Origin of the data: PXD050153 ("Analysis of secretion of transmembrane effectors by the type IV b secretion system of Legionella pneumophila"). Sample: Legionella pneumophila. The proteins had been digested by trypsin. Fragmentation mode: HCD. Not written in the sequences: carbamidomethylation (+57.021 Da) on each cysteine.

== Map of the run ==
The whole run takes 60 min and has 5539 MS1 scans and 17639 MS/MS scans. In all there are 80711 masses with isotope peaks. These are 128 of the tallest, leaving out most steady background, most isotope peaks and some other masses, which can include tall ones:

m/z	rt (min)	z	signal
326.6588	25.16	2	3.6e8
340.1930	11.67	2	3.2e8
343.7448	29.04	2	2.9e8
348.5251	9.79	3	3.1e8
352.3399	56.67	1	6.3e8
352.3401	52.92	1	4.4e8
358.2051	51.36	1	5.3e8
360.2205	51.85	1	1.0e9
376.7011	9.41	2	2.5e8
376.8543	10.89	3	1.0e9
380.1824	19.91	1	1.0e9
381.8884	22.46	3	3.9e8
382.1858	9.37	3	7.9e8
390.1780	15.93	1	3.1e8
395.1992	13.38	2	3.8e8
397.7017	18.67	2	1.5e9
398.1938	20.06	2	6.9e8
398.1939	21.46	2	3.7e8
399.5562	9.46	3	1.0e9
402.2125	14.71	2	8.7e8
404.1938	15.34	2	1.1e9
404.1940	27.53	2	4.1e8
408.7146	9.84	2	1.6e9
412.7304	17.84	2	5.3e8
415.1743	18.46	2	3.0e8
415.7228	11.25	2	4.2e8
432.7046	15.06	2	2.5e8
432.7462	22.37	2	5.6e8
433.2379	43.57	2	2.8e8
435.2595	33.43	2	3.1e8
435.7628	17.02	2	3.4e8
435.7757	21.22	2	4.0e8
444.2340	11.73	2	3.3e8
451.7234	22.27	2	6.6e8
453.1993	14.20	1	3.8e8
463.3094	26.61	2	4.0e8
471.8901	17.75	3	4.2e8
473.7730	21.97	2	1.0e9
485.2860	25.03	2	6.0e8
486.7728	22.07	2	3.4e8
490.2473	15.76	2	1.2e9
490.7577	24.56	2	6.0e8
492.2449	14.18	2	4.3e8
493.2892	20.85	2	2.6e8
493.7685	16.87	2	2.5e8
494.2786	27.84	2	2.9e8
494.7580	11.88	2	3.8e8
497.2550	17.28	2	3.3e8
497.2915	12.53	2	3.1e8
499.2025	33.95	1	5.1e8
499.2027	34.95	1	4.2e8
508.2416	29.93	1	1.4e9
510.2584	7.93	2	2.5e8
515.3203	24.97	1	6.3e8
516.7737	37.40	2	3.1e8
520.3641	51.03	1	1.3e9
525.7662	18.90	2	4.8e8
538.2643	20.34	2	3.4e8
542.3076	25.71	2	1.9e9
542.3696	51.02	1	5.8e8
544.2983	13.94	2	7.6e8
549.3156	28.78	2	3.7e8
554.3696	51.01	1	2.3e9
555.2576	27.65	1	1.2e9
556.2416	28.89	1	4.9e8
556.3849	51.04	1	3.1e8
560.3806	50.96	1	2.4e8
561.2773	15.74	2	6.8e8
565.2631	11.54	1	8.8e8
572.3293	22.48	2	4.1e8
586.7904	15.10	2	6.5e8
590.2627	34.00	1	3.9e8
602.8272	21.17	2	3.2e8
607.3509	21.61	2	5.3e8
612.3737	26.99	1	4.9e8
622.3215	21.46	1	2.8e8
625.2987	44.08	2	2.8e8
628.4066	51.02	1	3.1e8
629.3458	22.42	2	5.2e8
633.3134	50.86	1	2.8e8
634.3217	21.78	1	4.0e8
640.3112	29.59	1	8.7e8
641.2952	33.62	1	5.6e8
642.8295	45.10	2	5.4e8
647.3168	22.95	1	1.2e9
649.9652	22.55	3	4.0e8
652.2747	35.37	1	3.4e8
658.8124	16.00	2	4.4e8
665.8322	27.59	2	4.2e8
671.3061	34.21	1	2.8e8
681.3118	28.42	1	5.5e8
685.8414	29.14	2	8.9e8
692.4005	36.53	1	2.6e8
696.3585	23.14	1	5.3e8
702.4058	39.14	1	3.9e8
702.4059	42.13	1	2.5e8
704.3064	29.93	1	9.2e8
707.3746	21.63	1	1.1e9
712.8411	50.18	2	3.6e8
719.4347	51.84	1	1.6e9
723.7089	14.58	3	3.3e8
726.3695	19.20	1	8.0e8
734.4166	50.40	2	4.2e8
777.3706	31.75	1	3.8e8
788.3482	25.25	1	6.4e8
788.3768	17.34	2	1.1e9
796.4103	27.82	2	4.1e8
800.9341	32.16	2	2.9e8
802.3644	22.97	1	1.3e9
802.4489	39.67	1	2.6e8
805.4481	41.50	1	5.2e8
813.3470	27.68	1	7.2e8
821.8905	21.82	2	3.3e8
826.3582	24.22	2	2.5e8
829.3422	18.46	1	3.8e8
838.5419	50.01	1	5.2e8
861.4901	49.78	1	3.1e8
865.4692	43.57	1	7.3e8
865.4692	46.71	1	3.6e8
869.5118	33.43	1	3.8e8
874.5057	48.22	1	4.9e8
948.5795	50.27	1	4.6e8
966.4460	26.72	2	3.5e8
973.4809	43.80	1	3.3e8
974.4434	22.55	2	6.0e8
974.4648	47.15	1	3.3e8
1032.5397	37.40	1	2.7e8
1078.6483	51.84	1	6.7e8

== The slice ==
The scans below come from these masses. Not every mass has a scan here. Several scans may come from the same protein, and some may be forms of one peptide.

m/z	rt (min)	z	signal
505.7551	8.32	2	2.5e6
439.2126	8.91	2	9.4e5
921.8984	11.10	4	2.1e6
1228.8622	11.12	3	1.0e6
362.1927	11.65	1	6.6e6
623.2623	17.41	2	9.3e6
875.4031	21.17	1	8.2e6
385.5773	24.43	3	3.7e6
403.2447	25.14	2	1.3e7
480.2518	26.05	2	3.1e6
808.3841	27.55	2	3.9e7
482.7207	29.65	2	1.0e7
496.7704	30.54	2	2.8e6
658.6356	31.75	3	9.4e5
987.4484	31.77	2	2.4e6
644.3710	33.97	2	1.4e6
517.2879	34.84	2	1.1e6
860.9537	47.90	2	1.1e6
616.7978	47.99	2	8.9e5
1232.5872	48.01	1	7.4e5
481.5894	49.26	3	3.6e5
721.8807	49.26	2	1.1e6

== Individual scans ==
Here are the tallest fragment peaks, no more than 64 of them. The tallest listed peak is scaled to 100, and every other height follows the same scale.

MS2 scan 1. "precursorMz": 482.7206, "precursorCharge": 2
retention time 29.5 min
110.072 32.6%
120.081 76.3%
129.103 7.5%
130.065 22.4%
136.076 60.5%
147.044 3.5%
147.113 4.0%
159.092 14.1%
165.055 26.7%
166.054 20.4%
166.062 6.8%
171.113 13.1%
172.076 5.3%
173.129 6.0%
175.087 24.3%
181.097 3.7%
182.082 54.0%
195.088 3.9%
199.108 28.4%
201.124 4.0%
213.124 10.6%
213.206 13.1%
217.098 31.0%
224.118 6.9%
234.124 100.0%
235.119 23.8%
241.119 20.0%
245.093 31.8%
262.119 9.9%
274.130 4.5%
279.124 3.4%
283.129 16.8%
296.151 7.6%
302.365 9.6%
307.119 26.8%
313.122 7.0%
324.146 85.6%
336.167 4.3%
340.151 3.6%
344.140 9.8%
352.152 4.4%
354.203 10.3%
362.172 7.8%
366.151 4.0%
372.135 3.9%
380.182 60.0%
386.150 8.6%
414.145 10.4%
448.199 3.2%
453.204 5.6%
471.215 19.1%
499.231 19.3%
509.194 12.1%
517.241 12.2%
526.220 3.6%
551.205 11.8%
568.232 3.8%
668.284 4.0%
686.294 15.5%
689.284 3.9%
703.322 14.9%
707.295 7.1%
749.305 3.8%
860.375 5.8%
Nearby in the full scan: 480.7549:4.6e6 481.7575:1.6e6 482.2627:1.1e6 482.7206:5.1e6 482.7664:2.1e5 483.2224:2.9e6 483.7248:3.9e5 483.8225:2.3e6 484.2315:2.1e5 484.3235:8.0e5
Match: NFWHPTY
Confidence: almost certain
Peak identities: 110.072 [imm(H)] | 120.081 [imm(F)] | 136.076 [imm(Y)] | 159.092 [imm(W)] | 171.113 [internal PT-CO] | 181.097 [internal PT-H2O] | 182.082 [y1] | 199.108 [internal PT] | 234.124 [a2] | 235.119 [internal HP] | 245.093 [b2-NH3] | 262.119 [b2] | 283.129 [y2] | 296.151 [internal WH-CO] | 324.146 [internal WH] | 336.167 [internal HPT] | 362.172 [y3-H2O] | 380.182 [y3] | 448.199 [b3] | 471.215 [internal FWH] | 499.231 [y4-H2O] | 517.241 [y4] | 568.232 [b4-NH3] | 703.322 [y5]

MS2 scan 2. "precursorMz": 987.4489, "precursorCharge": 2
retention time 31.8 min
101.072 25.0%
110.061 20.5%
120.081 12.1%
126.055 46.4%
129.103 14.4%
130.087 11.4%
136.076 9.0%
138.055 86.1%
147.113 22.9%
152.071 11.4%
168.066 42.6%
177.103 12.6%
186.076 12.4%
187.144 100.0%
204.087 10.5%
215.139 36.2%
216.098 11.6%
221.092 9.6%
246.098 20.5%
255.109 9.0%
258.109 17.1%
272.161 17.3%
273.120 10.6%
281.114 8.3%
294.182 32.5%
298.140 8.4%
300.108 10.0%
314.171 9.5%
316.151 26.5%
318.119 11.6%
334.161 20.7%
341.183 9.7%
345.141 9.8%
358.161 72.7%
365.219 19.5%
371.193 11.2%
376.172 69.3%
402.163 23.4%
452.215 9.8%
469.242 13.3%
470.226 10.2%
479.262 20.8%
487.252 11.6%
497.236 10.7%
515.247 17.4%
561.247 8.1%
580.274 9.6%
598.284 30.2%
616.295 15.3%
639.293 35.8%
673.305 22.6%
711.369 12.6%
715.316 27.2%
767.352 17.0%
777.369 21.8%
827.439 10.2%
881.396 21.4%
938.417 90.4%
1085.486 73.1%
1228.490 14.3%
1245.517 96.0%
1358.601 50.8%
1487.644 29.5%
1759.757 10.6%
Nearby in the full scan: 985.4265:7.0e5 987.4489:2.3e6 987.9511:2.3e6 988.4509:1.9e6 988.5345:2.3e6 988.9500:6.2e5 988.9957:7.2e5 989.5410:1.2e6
Match: TIGSQELCFGNQCNAFK
Confidence: almost certain
Peak identities: 101.072 [imm(Q)] | 120.081 [imm(F)] | 129.103 [y1-H2O] | 130.087 [y1-NH3] | 147.113 [y1] | 187.144 [a2] | 215.139 [b2] | 216.098 [internal SQ] | 255.109 [internal GSQ-H2O] | 258.109 [internal QE] | 272.161 [b3] | 273.120 [internal GSQ] | 294.182 [y2] | 341.183 [b4-H2O] | 345.141 [internal SQE] | 365.219 [y3] | 371.193 [internal QEL] | 402.163 [internal GSQE] | 469.242 [b5-H2O] | 470.226 [b5-NH3] | 479.262 [y4] | 487.252 [b5] | 598.284 [b6-H2O] | 616.295 [b6] | 639.293 [y5] | 711.369 [b7-H2O] | 767.352 [y6] | 881.396 [y7] | 938.417 [y8] | 1085.486 [y9] | 1228.490 [y10-NH3] | 1245.517 [y10] | 1358.601 [y11] | 1487.644 [y12] | 1759.757 [y15]

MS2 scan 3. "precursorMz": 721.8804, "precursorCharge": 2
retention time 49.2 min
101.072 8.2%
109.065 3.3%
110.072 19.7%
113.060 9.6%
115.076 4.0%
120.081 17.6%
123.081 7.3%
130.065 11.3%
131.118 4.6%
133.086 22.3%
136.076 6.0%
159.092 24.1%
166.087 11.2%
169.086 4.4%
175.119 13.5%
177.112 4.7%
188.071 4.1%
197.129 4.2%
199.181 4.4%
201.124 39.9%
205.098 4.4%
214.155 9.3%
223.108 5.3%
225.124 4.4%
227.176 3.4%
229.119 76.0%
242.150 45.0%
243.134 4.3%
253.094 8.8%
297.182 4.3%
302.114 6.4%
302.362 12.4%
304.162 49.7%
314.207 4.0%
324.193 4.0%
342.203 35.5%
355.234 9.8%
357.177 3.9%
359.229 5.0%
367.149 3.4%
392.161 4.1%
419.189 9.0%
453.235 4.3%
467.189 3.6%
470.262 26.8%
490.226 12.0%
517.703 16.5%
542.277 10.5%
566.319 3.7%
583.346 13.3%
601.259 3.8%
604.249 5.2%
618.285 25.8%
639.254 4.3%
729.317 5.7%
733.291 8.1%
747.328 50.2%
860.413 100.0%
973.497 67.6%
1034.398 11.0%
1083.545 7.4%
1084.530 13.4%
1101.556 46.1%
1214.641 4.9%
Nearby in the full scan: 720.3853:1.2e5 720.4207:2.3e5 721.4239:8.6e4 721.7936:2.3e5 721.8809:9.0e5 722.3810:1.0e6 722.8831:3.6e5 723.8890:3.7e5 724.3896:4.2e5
Match: DLIQILEQADER
Confidence: almost certain
Peak identities: 101.072 [imm(Q)] | 175.119 [y1] | 199.181 [internal LI-CO] | 201.124 [a2] | 214.155 [internal IQ-CO] | 225.124 [internal LE-H2O] | 227.176 [internal LI] | 229.119 [b2] | 242.150 [internal IQ] | 243.134 [internal LE] | 304.162 [y2] | 314.207 [a3] | 324.193 [b3-H2O] | 342.203 [b3] | 355.234 [internal LIQ] | 419.189 [y3] | 453.235 [b4-NH3] | 470.262 [b4] | 490.226 [y4] | 542.277 [y9-H2O++] | 566.319 [b5-NH3] | 583.346 [b5] | 601.259 [y5-NH3] | 618.285 [y5] | 729.317 [y6-H2O] | 747.328 [y6] | 860.413 [y7] | 973.497 [y8] | 1083.545 [y9-H2O] | 1084.530 [y9-NH3] | 1101.556 [y9] | 1214.641 [y10]

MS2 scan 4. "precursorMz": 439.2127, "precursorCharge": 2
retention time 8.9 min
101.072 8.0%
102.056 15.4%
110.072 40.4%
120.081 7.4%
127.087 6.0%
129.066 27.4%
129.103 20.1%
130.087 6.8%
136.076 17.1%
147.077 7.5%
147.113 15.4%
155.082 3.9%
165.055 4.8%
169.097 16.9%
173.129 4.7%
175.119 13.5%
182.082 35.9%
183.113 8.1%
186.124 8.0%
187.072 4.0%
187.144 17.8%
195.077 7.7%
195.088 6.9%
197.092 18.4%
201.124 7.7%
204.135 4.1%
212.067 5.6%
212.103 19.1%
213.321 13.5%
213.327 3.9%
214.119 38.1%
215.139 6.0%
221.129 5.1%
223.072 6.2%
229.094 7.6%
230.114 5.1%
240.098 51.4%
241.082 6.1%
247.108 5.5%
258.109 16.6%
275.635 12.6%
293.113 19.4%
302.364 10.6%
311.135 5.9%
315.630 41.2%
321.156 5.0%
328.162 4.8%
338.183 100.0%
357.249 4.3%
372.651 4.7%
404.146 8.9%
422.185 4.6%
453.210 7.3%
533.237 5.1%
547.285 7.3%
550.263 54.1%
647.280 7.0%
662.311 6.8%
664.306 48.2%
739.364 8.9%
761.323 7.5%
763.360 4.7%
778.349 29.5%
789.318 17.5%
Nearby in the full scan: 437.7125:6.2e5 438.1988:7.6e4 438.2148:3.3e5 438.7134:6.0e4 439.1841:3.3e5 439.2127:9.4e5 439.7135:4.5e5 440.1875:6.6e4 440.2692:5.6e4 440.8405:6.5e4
Match: VNNPDYR
Confidence: almost certain
Peak identities: 136.076 [imm(Y)] | 175.119 [y1] | 186.124 [a2] | 197.092 [b2-NH3] | 212.103 [internal NP] | 214.119 [b2] | 229.094 [internal NN] | 275.635 [y4++] | 311.135 [b3-NH3] | 321.156 [y2-NH3] | 328.162 [b3] | 338.183 [y2] | 453.210 [y3] | 533.237 [y4-NH3] | 550.263 [y4] | 647.280 [y5-NH3] | 664.306 [y5] | 761.323 [y6-NH3] | 778.349 [y6]

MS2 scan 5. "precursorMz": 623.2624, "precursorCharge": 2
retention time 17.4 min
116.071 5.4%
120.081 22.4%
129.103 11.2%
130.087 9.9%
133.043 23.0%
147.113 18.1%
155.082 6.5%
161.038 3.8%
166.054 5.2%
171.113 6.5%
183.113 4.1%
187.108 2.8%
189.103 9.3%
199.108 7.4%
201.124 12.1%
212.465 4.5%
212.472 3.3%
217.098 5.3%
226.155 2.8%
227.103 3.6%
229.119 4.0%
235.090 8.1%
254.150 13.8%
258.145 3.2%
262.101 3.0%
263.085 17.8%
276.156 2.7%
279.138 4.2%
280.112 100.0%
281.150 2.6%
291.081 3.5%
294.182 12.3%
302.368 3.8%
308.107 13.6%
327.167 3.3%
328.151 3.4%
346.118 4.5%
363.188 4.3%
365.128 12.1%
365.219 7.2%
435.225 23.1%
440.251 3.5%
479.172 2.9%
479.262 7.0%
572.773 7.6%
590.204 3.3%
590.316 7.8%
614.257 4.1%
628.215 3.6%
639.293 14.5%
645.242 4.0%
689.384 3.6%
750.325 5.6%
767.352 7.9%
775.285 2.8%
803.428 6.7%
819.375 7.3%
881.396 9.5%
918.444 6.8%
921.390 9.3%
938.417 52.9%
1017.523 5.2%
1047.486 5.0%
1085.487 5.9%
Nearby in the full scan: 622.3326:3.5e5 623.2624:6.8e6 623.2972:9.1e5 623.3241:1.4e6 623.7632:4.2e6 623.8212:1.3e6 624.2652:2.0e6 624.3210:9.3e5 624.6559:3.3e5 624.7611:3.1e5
Against scan 2, the neutral mass is about 728.37 Da lighter. The peaks in common include that scan's y2, y3, y4, y5, y6, y7, y8 and y9.
Match: CFGNQCNAFK
Confidence: almost certain
Peak identities: 120.081 [imm(F)] | 129.103 [y1-H2O] | 130.087 [y1-NH3] | 133.043 [a1] | 147.113 [y1] | 280.112 [a2] | 294.182 [y2] | 308.107 [b2] | 346.118 [internal CNA] | 365.128 [b3] | 365.219 [y3] | 479.172 [b4] | 479.262 [y4] | 590.204 [b5-NH3] | 614.257 [prec-H2O++] | 639.293 [y5] | 750.325 [y6-NH3] | 767.352 [y6] | 881.396 [y7] | 921.390 [y8-NH3] | 938.417 [y8] | 1085.487 [y9]

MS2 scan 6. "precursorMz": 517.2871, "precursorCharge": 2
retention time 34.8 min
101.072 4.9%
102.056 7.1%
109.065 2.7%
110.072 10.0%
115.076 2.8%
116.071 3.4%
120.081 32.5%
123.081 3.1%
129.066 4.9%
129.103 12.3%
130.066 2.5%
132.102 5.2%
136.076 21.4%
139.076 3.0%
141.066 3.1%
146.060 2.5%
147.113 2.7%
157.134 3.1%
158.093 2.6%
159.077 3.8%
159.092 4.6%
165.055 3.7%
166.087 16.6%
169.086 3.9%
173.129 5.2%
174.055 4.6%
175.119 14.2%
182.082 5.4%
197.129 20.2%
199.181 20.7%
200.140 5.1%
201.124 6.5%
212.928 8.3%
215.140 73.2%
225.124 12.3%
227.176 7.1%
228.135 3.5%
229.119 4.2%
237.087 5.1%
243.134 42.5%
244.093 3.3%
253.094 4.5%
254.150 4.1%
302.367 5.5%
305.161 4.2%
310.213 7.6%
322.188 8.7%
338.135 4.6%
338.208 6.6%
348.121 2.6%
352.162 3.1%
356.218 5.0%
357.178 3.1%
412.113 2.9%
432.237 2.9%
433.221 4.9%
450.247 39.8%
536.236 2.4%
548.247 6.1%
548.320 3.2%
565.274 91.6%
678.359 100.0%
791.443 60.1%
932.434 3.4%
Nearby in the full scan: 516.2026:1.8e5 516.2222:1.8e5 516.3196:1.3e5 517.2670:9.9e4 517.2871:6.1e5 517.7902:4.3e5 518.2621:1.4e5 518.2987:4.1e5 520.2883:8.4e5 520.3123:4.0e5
Match: ELIIDQFR
Confidence: almost certain
Peak identities: 101.072 [imm(Q)] | 102.056 [a1] | 120.081 [imm(F)] | 158.093 [y1-NH3] | 175.119 [y1] | 199.181 [internal LI-CO] | 201.124 [internal ID-CO] | 215.140 [a2] | 225.124 [b2-H2O] | 227.176 [internal LI] | 229.119 [internal ID] | 243.134 [b2] | 244.093 [internal DQ] | 305.161 [y2-NH3] | 322.188 [y2] | 338.208 [b3-H2O] | 356.218 [b3] | 357.178 [internal IDQ] | 432.237 [y3-H2O] | 433.221 [y3-NH3] | 450.247 [y3] | 548.247 [y4-NH3] | 565.274 [y4] | 678.359 [y5] | 791.443 [y6]

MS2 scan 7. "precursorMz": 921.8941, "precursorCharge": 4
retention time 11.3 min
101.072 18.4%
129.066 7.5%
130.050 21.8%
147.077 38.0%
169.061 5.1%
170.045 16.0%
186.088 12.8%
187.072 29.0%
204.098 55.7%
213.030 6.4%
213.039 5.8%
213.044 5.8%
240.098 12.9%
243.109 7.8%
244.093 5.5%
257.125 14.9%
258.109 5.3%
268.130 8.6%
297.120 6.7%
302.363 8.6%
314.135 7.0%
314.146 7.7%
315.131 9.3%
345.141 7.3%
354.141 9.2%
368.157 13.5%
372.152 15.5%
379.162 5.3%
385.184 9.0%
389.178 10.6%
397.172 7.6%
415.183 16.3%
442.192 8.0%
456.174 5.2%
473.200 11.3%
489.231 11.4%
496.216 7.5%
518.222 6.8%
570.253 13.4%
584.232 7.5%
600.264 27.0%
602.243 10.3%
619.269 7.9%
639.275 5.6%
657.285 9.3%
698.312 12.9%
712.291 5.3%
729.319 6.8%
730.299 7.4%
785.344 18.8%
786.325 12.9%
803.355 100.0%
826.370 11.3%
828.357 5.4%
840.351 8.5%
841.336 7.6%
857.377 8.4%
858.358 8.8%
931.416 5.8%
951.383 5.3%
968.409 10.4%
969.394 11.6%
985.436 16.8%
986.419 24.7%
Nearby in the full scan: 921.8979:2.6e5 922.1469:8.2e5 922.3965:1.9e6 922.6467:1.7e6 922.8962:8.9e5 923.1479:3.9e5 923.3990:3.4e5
Match: TDQQQ[+0.9840]QQQPTDQQQQGGENTGNNQAQPSTEGQGQ
Confidence: about even
Next best: TDQQQQ[+0.9840]QQPTDQQQQGGENTGNNQAQPSTEGQGQ [less likely]; TDQQQQQ[+0.9840]QPTDQQQQGGENTGNNQAQPSTEGQGQ [less likely]; TDQQ[+0.9840]QQQQPTDQQQQGGENTGNNQAQPSTEGQGQ [less likely]
Too few site-determining ions to place the modification firmly.
Peak identities, assuming the first: 101.072 [imm(Q)] | 129.066 [y1-H2O] | 130.050 [y1-NH3] | 147.077 [y1] | 186.088 [y2-H2O] | 187.072 [y2-NH3] | 204.098 [y2] | 243.109 [internal NQ] | 244.093 [internal DQ] | 257.125 [internal QQ] | 258.109 [internal QQ[+0.9840]] | 314.135 [internal PTD] | 314.146 [y3-H2O] | 315.131 [y3-NH3] | 345.141 [b3] | 372.152 [y4-NH3] | 385.184 [internal QQQ] | 389.178 [y4] | 415.183 [internal PSTE] | 442.192 [internal QPTD] | 456.174 [b4-NH3] | 473.200 [b4] | 518.222 [y5] | 570.253 [internal PTDQQ] | 584.232 [b5-H2O] | 600.264 [internal PSTEGQ] | 602.243 [b5] | 619.269 [y6] | 698.312 [internal PTDQQQ] | 712.291 [b6-H2O] | 730.299 [b6] | 785.344 [y8-H2O] | 786.325 [y8-NH3] | 803.355 [y8] | 840.351 [b7-H2O] | 841.336 [b7-NH3] | 858.358 [b7] | 931.416 [y9] | 968.409 [b8-H2O] | 969.394 [b8-NH3] | 986.419 [b8]

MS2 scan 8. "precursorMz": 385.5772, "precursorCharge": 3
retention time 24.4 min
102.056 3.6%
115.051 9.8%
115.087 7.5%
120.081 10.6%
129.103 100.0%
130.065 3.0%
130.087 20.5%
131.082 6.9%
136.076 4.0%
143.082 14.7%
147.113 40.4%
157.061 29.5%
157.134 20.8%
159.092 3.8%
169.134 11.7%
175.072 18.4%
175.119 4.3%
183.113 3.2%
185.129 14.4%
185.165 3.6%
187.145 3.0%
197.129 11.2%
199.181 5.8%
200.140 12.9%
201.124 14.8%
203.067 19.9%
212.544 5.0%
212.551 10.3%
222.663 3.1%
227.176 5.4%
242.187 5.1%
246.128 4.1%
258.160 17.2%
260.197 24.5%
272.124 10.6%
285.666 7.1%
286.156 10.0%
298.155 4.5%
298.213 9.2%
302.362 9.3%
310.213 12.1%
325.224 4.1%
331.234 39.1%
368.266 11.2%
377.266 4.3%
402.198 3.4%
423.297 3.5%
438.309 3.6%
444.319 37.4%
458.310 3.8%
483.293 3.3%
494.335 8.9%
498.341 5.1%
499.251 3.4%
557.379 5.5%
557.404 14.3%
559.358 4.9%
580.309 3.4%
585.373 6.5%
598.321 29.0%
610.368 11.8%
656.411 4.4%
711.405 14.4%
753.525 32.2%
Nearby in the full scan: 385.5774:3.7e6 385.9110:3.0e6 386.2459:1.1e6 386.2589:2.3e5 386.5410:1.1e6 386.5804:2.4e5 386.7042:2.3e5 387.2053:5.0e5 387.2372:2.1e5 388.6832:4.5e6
Match: SDAKPVLIALK
Confidence: about even
Next best: SDAKPVIIALK [about even]
These differ only by I and L, which have the same mass.
Peak identities, assuming the first: 129.103 [y1-H2O] | 130.087 [y1-NH3] | 147.113 [y1] | 175.072 [a2] | 203.067 [b2] | 222.663 [y4++] | 242.187 [y2-H2O] | 260.197 [y2] | 298.213 [internal LIA] | 310.213 [internal PVL] | 325.224 [internal KPV] | 331.234 [y3] | 377.266 [y7++] | 402.198 [b4] | 423.297 [internal PVLI] | 438.309 [internal KPVL] | 444.319 [y4] | 494.335 [internal PVLIA] | 499.251 [b5] | 557.404 [y5] | 580.309 [b6-H2O] | 598.321 [b6] | 711.405 [b7] | 753.525 [y7]

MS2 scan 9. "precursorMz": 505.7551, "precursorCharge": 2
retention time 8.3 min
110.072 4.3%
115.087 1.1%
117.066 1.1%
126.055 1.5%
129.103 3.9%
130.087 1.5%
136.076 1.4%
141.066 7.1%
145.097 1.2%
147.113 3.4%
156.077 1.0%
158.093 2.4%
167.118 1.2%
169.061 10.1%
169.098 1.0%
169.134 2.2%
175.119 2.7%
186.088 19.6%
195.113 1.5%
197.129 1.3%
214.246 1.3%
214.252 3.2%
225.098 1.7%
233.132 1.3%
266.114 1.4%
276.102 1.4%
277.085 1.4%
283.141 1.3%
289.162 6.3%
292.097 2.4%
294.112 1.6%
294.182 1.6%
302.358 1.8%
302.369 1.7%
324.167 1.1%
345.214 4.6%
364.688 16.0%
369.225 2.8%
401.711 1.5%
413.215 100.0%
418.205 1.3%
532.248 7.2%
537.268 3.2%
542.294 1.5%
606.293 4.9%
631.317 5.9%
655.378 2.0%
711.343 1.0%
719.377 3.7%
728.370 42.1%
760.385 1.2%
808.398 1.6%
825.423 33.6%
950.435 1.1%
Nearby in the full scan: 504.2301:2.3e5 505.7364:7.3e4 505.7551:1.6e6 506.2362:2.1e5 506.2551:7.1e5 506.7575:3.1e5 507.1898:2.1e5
Match: ANPPVNENR
Confidence: almost certain
Peak identities: 158.093 [a2] | 167.118 [internal PP-CO] | 169.061 [b2-NH3] | 169.134 [internal PV-CO] | 175.119 [y1] | 186.088 [b2] | 195.113 [internal PP] | 197.129 [internal PV] | 266.114 [b3-NH3] | 283.141 [b3] | 289.162 [y2] | 294.182 [internal PPV] | 364.688 [y6++] | 413.215 [y7++] | 418.205 [y3] | 532.248 [y4] | 537.268 [internal PPVNE] | 631.317 [y5] | 711.343 [y6-NH3] | 728.370 [y6] | 808.398 [y7-NH3] | 825.423 [y7]

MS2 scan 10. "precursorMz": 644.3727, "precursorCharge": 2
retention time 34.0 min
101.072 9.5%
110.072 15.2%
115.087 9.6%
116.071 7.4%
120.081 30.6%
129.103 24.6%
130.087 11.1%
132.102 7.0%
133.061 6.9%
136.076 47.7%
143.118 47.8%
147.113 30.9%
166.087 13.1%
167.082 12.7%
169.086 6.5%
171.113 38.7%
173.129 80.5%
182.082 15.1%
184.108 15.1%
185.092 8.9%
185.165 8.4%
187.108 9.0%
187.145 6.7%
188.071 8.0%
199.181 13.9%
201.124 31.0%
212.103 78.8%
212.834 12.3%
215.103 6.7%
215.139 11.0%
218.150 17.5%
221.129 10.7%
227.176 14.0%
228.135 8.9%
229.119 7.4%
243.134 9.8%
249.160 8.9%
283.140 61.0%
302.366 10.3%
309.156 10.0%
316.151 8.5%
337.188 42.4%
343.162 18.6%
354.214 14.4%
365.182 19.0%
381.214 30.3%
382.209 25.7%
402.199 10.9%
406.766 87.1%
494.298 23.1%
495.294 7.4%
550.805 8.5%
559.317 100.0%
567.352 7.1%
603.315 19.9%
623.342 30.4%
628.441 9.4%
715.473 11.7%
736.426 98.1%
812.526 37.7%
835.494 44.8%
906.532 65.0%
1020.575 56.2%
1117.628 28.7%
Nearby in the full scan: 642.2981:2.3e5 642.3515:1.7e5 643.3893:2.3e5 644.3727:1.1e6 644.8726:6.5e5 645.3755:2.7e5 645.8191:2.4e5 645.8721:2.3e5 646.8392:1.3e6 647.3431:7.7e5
Match: VAPNAVLEIYAK
Confidence: almost certain
Peak identities: 129.103 [y1-H2O] | 130.087 [y1-NH3] | 136.076 [imm(Y)] | 143.118 [a2] | 147.113 [y1] | 171.113 [b2] | 184.108 [internal PN-CO] | 201.124 [y2-NH3] | 212.103 [internal PN] | 215.139 [internal LE-CO] | 218.150 [y2] | 243.134 [internal LE] | 283.140 [internal APN] | 354.214 [a4] | 365.182 [b4-NH3] | 381.214 [y3] | 382.209 [b4] | 494.298 [y4] | 495.294 [internal PNAVL] | 550.805 [y10-NH3++] | 559.317 [y10++] | 623.342 [y5] | 736.426 [y6] | 835.494 [y7] | 906.532 [y8] | 1020.575 [y9] | 1117.628 [y10]

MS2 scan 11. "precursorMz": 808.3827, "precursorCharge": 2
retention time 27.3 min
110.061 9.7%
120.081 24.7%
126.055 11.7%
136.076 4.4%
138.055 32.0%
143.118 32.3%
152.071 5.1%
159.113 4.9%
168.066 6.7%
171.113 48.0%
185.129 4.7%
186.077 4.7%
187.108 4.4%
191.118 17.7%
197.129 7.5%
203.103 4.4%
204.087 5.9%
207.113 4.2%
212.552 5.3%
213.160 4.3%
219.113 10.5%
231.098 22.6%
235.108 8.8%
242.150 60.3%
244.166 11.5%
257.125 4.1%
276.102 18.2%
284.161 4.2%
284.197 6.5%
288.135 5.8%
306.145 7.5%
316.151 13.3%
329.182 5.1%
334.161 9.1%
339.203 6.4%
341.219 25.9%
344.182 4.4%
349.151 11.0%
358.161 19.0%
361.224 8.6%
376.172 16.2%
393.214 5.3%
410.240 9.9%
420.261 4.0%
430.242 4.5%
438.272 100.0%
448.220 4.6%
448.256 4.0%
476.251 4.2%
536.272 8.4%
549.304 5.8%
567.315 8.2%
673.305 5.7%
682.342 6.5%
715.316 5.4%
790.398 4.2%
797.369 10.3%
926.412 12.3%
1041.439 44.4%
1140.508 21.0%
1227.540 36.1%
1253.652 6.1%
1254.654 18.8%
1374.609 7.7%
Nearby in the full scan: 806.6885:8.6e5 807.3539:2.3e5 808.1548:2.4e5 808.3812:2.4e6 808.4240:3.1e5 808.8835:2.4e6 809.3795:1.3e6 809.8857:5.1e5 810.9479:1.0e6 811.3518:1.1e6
Match: GIAFSVDEDDEPPPK
Confidence: almost certain
Peak identities: 120.081 [imm(F)] | 143.118 [a2] | 159.113 [internal SV-CO] | 171.113 [b2] | 185.129 [internal IA] | 187.108 [internal SV] | 191.118 [internal AF-CO] | 207.113 [internal FS-CO] | 219.113 [internal AF] | 235.108 [internal FS] | 242.150 [b3] | 244.166 [y2] | 288.135 [internal AFS-H2O] | 306.145 [internal AFS] | 341.219 [y3] | 420.261 [y4-H2O] | 438.272 [y4] | 448.256 [a5] | 476.251 [b5] | 549.304 [y5-H2O] | 567.315 [y5] | 682.342 [y6] | 797.369 [y7] | 926.412 [y8] | 1041.439 [y9] | 1140.508 [y10] | 1227.540 [y11] | 1374.609 [y12]

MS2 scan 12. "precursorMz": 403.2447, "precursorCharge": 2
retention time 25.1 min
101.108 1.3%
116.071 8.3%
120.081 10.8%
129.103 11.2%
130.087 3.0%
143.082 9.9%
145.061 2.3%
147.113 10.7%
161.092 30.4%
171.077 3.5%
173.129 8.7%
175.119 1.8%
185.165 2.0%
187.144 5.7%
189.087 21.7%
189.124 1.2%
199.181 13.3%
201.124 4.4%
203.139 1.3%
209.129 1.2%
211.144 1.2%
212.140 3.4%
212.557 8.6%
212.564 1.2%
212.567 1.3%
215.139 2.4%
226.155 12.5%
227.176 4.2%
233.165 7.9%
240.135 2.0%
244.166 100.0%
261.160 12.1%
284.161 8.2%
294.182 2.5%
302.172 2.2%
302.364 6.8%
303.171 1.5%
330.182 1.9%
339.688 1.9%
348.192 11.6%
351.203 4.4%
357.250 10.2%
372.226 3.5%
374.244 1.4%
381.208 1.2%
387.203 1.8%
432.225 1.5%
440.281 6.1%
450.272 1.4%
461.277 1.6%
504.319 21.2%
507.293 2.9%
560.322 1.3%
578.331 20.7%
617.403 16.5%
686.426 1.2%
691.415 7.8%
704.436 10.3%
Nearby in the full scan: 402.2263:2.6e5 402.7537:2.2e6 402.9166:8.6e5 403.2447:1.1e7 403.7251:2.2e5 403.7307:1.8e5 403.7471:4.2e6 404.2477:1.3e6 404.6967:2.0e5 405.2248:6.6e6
Match: TSIFIPK
Confidence: almost certain
Peak identities: 101.108 [imm(K)] | 120.081 [imm(F)] | 129.103 [y1-H2O] | 130.087 [y1-NH3] | 147.113 [y1] | 161.092 [a2] | 171.077 [b2-H2O] | 173.129 [internal SI-CO] | 189.087 [b2] | 201.124 [internal SI] | 211.144 [internal IP] | 226.155 [y2-H2O] | 233.165 [internal IF-CO] | 244.166 [y2] | 261.160 [internal IF] | 284.161 [b3-H2O] | 302.172 [b3] | 330.182 [internal SIF-H2O] | 348.192 [internal SIF] | 357.250 [y3] | 374.244 [internal IFI] | 461.277 [internal SIFI] | 504.319 [y4] | 617.403 [y5] | 686.426 [y6-H2O] | 704.436 [y6]

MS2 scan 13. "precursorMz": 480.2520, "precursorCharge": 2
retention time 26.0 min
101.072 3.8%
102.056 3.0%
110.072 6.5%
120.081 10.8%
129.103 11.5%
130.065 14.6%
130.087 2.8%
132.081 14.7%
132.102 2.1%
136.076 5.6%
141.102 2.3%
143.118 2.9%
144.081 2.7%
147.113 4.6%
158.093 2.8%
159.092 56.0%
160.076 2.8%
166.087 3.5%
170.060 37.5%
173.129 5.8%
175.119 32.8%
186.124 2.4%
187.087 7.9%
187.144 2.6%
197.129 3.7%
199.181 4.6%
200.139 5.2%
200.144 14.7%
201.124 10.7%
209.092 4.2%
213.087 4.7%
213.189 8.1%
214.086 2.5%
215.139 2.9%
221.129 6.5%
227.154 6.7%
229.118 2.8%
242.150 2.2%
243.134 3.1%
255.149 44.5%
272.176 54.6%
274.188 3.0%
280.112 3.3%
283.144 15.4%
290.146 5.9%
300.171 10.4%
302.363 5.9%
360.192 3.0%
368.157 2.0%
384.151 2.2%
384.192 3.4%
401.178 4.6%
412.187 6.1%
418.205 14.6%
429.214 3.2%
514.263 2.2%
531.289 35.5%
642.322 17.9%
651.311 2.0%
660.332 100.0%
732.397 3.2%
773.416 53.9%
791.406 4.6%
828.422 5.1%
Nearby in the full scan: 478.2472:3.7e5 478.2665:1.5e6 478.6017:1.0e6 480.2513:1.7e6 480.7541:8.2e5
Match: WLEIQDR
Confidence: almost certain
Peak identities: 101.072 [imm(Q)] | 102.056 [imm(E)] | 158.093 [y1-NH3] | 159.092 [imm(W)] | 175.119 [y1] | 215.139 [internal LE-CO] | 242.150 [internal IQ] | 243.134 [internal LE] | 272.176 [a2] | 290.146 [y2] | 300.171 [b2] | 401.178 [y3-NH3] | 418.205 [y3] | 429.214 [b3] | 514.263 [y4-NH3] | 531.289 [y4] | 642.322 [y5-H2O] | 660.332 [y5] | 773.416 [y6]

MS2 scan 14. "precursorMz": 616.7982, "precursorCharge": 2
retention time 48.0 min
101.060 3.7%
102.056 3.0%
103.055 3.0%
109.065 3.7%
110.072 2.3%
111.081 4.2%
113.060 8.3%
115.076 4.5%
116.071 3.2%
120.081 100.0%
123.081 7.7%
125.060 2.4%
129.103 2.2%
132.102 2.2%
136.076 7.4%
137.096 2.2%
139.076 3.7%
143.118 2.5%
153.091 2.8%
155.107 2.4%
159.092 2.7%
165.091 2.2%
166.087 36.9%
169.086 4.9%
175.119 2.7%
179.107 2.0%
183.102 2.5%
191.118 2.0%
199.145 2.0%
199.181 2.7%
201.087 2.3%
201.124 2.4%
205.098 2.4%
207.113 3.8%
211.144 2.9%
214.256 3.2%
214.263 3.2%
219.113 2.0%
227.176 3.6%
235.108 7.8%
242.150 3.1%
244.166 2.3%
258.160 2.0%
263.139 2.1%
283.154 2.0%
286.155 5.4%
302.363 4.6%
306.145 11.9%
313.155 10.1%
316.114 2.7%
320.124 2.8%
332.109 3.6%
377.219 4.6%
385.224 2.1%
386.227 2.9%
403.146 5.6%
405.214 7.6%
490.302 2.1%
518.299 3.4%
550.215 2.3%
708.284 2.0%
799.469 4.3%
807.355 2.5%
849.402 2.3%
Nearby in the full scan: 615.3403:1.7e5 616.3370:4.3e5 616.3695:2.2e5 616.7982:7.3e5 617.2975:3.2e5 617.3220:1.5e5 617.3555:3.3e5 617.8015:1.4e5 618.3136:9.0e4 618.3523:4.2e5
Match: YAAVISDEAFF
Confidence: almost certain
Peak identities: 102.056 [imm(E)] | 120.081 [imm(F)] | 136.076 [imm(Y)] | 166.087 [y1] | 191.118 [internal AF-CO] | 201.087 [internal EA] | 201.124 [internal IS] | 207.113 [a2] | 219.113 [internal AF] | 235.108 [b2] | 242.150 [internal AAV] | 306.145 [b3] | 313.155 [y2] | 316.114 [internal DEA] | 332.109 [internal SDE] | 377.219 [a4] | 403.146 [internal SDEA] | 405.214 [b4] | 490.302 [a5] | 518.299 [b5] | 849.402 [b8]

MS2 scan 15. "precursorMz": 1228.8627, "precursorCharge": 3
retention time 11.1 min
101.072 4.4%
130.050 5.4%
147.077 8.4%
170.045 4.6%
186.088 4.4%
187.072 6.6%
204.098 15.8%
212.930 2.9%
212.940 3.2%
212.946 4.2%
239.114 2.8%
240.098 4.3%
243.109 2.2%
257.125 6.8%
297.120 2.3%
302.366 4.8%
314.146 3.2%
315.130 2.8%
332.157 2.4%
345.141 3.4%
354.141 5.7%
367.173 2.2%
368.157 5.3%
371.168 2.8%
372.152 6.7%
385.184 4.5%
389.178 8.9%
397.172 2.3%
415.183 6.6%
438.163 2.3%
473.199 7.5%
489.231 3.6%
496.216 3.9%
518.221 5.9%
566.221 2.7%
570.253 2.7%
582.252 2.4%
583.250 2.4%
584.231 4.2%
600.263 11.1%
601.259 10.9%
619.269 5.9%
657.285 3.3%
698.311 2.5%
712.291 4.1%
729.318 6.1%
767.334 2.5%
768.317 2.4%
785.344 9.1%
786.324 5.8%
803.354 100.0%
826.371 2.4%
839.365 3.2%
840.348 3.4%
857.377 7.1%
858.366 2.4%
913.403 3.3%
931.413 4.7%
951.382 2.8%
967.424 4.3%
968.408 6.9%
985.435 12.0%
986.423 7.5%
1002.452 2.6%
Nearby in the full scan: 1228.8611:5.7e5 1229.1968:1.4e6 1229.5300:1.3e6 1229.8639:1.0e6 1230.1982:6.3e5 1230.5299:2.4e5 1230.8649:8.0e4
Match: TDQQQQQQPTDQQQQGGEN[+0.9840]TGNNQAQPSTEGQGQ
Confidence: less likely
Next best: TDQQQQQQPTDQQQQGGENTGN[+0.9840]NQAQPSTEGQGQ [less likely]; TDQQQQQQPTDQQQQGGENTGNN[+0.9840]QAQPSTEGQGQ [less likely]; TDQQQQQQPTDQQQ[+0.9840]QGGENTGNNQAQPSTEGQGQ [less likely]
Peak identities, assuming the first: 101.072 [imm(Q)] | 130.050 [y1-NH3] | 147.077 [y1] | 186.088 [y2-H2O] | 187.072 [y2-NH3] | 204.098 [y2] | 243.109 [internal NQ] | 257.125 [internal QQ] | 314.146 [y3-H2O] | 315.130 [y3-NH3] | 332.157 [y3] | 345.141 [b3] | 371.168 [y4-H2O] | 372.152 [y4-NH3] | 385.184 [internal QQQ] | 389.178 [y4] | 415.183 [internal PSTE] | 473.199 [b4] | 518.221 [y5] | 570.253 [internal PTDQQ] | 583.250 [b5-H2O] | 584.231 [b5-NH3] | 600.263 [internal PSTEGQ] | 601.259 [b5] | 619.269 [y6] | 698.311 [internal PTDQQQ] | 712.291 [b6-NH3] | 729.318 [b6] | 785.344 [y8-H2O] | 786.324 [y8-NH3] | 803.354 [y8] | 839.365 [b7-H2O] | 840.348 [b7-NH3] | 857.377 [b7] | 913.403 [y9-H2O] | 931.413 [y9] | 967.424 [b8-H2O] | 968.408 [b8-NH3] | 985.435 [b8] | 1002.452 [y10]

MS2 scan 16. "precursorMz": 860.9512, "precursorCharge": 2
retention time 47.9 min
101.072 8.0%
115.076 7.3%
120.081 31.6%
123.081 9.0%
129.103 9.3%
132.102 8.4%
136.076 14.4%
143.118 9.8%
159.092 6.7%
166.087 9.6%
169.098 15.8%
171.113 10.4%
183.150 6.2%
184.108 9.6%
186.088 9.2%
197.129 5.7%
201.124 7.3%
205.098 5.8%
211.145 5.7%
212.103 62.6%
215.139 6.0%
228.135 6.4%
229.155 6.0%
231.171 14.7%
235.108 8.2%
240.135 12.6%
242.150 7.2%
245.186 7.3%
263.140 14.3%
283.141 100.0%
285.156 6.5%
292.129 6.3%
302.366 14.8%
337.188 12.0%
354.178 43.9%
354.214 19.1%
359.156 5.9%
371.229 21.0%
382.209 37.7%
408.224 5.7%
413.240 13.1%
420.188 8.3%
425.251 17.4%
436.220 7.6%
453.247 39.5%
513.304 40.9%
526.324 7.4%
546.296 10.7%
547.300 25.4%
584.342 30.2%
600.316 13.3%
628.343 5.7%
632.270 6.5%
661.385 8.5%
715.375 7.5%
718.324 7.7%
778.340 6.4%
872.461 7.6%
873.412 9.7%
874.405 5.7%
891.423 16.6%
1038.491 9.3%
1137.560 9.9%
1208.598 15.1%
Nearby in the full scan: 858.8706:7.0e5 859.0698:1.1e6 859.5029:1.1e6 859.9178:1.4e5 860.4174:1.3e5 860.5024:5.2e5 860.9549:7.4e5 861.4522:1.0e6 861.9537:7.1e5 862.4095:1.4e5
Match: FSGQTEQIFVAPNAVL
Confidence: almost certain
Peak identities: 101.072 [imm(Q)] | 120.081 [imm(F)] | 132.102 [y1] | 231.171 [y2] | 235.108 [b2] | 283.141 [internal APN] | 285.156 [internal NAV] | 292.129 [b3] | 354.178 [internal APNA] | 359.156 [internal QTE] | 382.209 [internal VAPN] | 420.188 [b4] | 513.304 [y5] | 584.342 [y6] | 632.270 [b6-H2O] | 778.340 [b7] | 873.412 [b8-H2O] | 891.423 [b8] | 1038.491 [b9] | 1137.560 [b10] | 1208.598 [b11]

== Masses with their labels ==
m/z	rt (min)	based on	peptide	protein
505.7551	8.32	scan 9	ANPPVNENR	DUF2490 domain-containing protein (A0AAP3HE58)
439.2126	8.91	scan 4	VNNPDYR	DUF2490 domain-containing protein (A0AAP3HE58)
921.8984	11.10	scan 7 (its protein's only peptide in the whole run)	TDQQQ[+0.9840]QQQPTDQQQQGGENTGNNQAQPSTEGQGQ (uncertain)	Uncharacterized protein (A0A133X5M5), if the peptide is right (rests on one peptide)
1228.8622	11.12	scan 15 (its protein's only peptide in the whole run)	TDQQQQQQPTDQQQQGGEN[+0.9840]TGNNQAQPSTEGQGQ (only a guess)	Uncharacterized protein (A0A133X5M5), if the peptide is right (rests on one peptide)
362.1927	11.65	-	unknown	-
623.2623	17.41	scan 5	CFGNQCNAFK	Uncharacterized protein (A0A131ML88)
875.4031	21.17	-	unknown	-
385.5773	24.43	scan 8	SDAKPVLIALK (I or L uncertain)	Dot/Icm T4SS effector (A0A378K0B3)
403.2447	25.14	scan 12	TSIFIPK	DUF2490 domain-containing protein (A0AAP3HE58)
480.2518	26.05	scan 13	WLEIQDR	DUF2490 domain-containing protein (A0AAP3HE58)
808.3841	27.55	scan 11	GIAFSVDEDDEPPPK	sspB
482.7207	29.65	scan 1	NFWHPTY	Uncharacterized protein (A0A131ML88)
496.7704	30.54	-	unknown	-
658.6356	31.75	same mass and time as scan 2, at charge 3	TIGSQELCFGNQCNAFK	Uncharacterized protein (A0A131ML88)
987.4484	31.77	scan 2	TIGSQELCFGNQCNAFK	Uncharacterized protein (A0A131ML88)
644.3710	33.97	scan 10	VAPNAVLEIYAK	sspB
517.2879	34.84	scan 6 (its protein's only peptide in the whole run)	ELIIDQFR	nusA (rests on one peptide)
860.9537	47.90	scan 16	FSGQTEQIFVAPNAVL	sspB
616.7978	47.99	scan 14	YAAVISDEAFF	DUF2490 domain-containing protein (A0AAP3HE58)
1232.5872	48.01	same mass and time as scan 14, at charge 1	YAAVISDEAFF	DUF2490 domain-containing protein (A0AAP3HE58)
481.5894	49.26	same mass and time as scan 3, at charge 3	DLIQILEQADER	Dot/Icm T4SS effector (A0A378K0B3)
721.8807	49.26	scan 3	DLIQILEQADER	Dot/Icm T4SS effector (A0A378K0B3)

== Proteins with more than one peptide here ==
- Scans 1, 2 and 5: 3 peptides of Uncharacterized protein (JBJ86_11090, A0A131ML88). These scans cover residues 33-39 and 175-191 of its 197 residues.
- Scans 3 and 8: 2 peptides of Dot/Icm T4SS effector (NCTC12000_00103, A0A378K0B3). These scans cover residues 116-126 and 132-143 of its 1324 residues.
- Scans 4, 9, 12, 13 and 14: 5 peptides of DUF2490 domain-containing protein (O6C86_11365, A0AAP3HE58). These scans cover residues 60-66, 107-115, 158-164, 168-178 and 222-228 of its 240 residues.
- Scans 10, 11 and 16: 3 peptides of ClpXP protease specificity-enhancing factor (sspB, A0A130R4S4). These scans cover residues 73-93 and 98-112 of its 131 residues.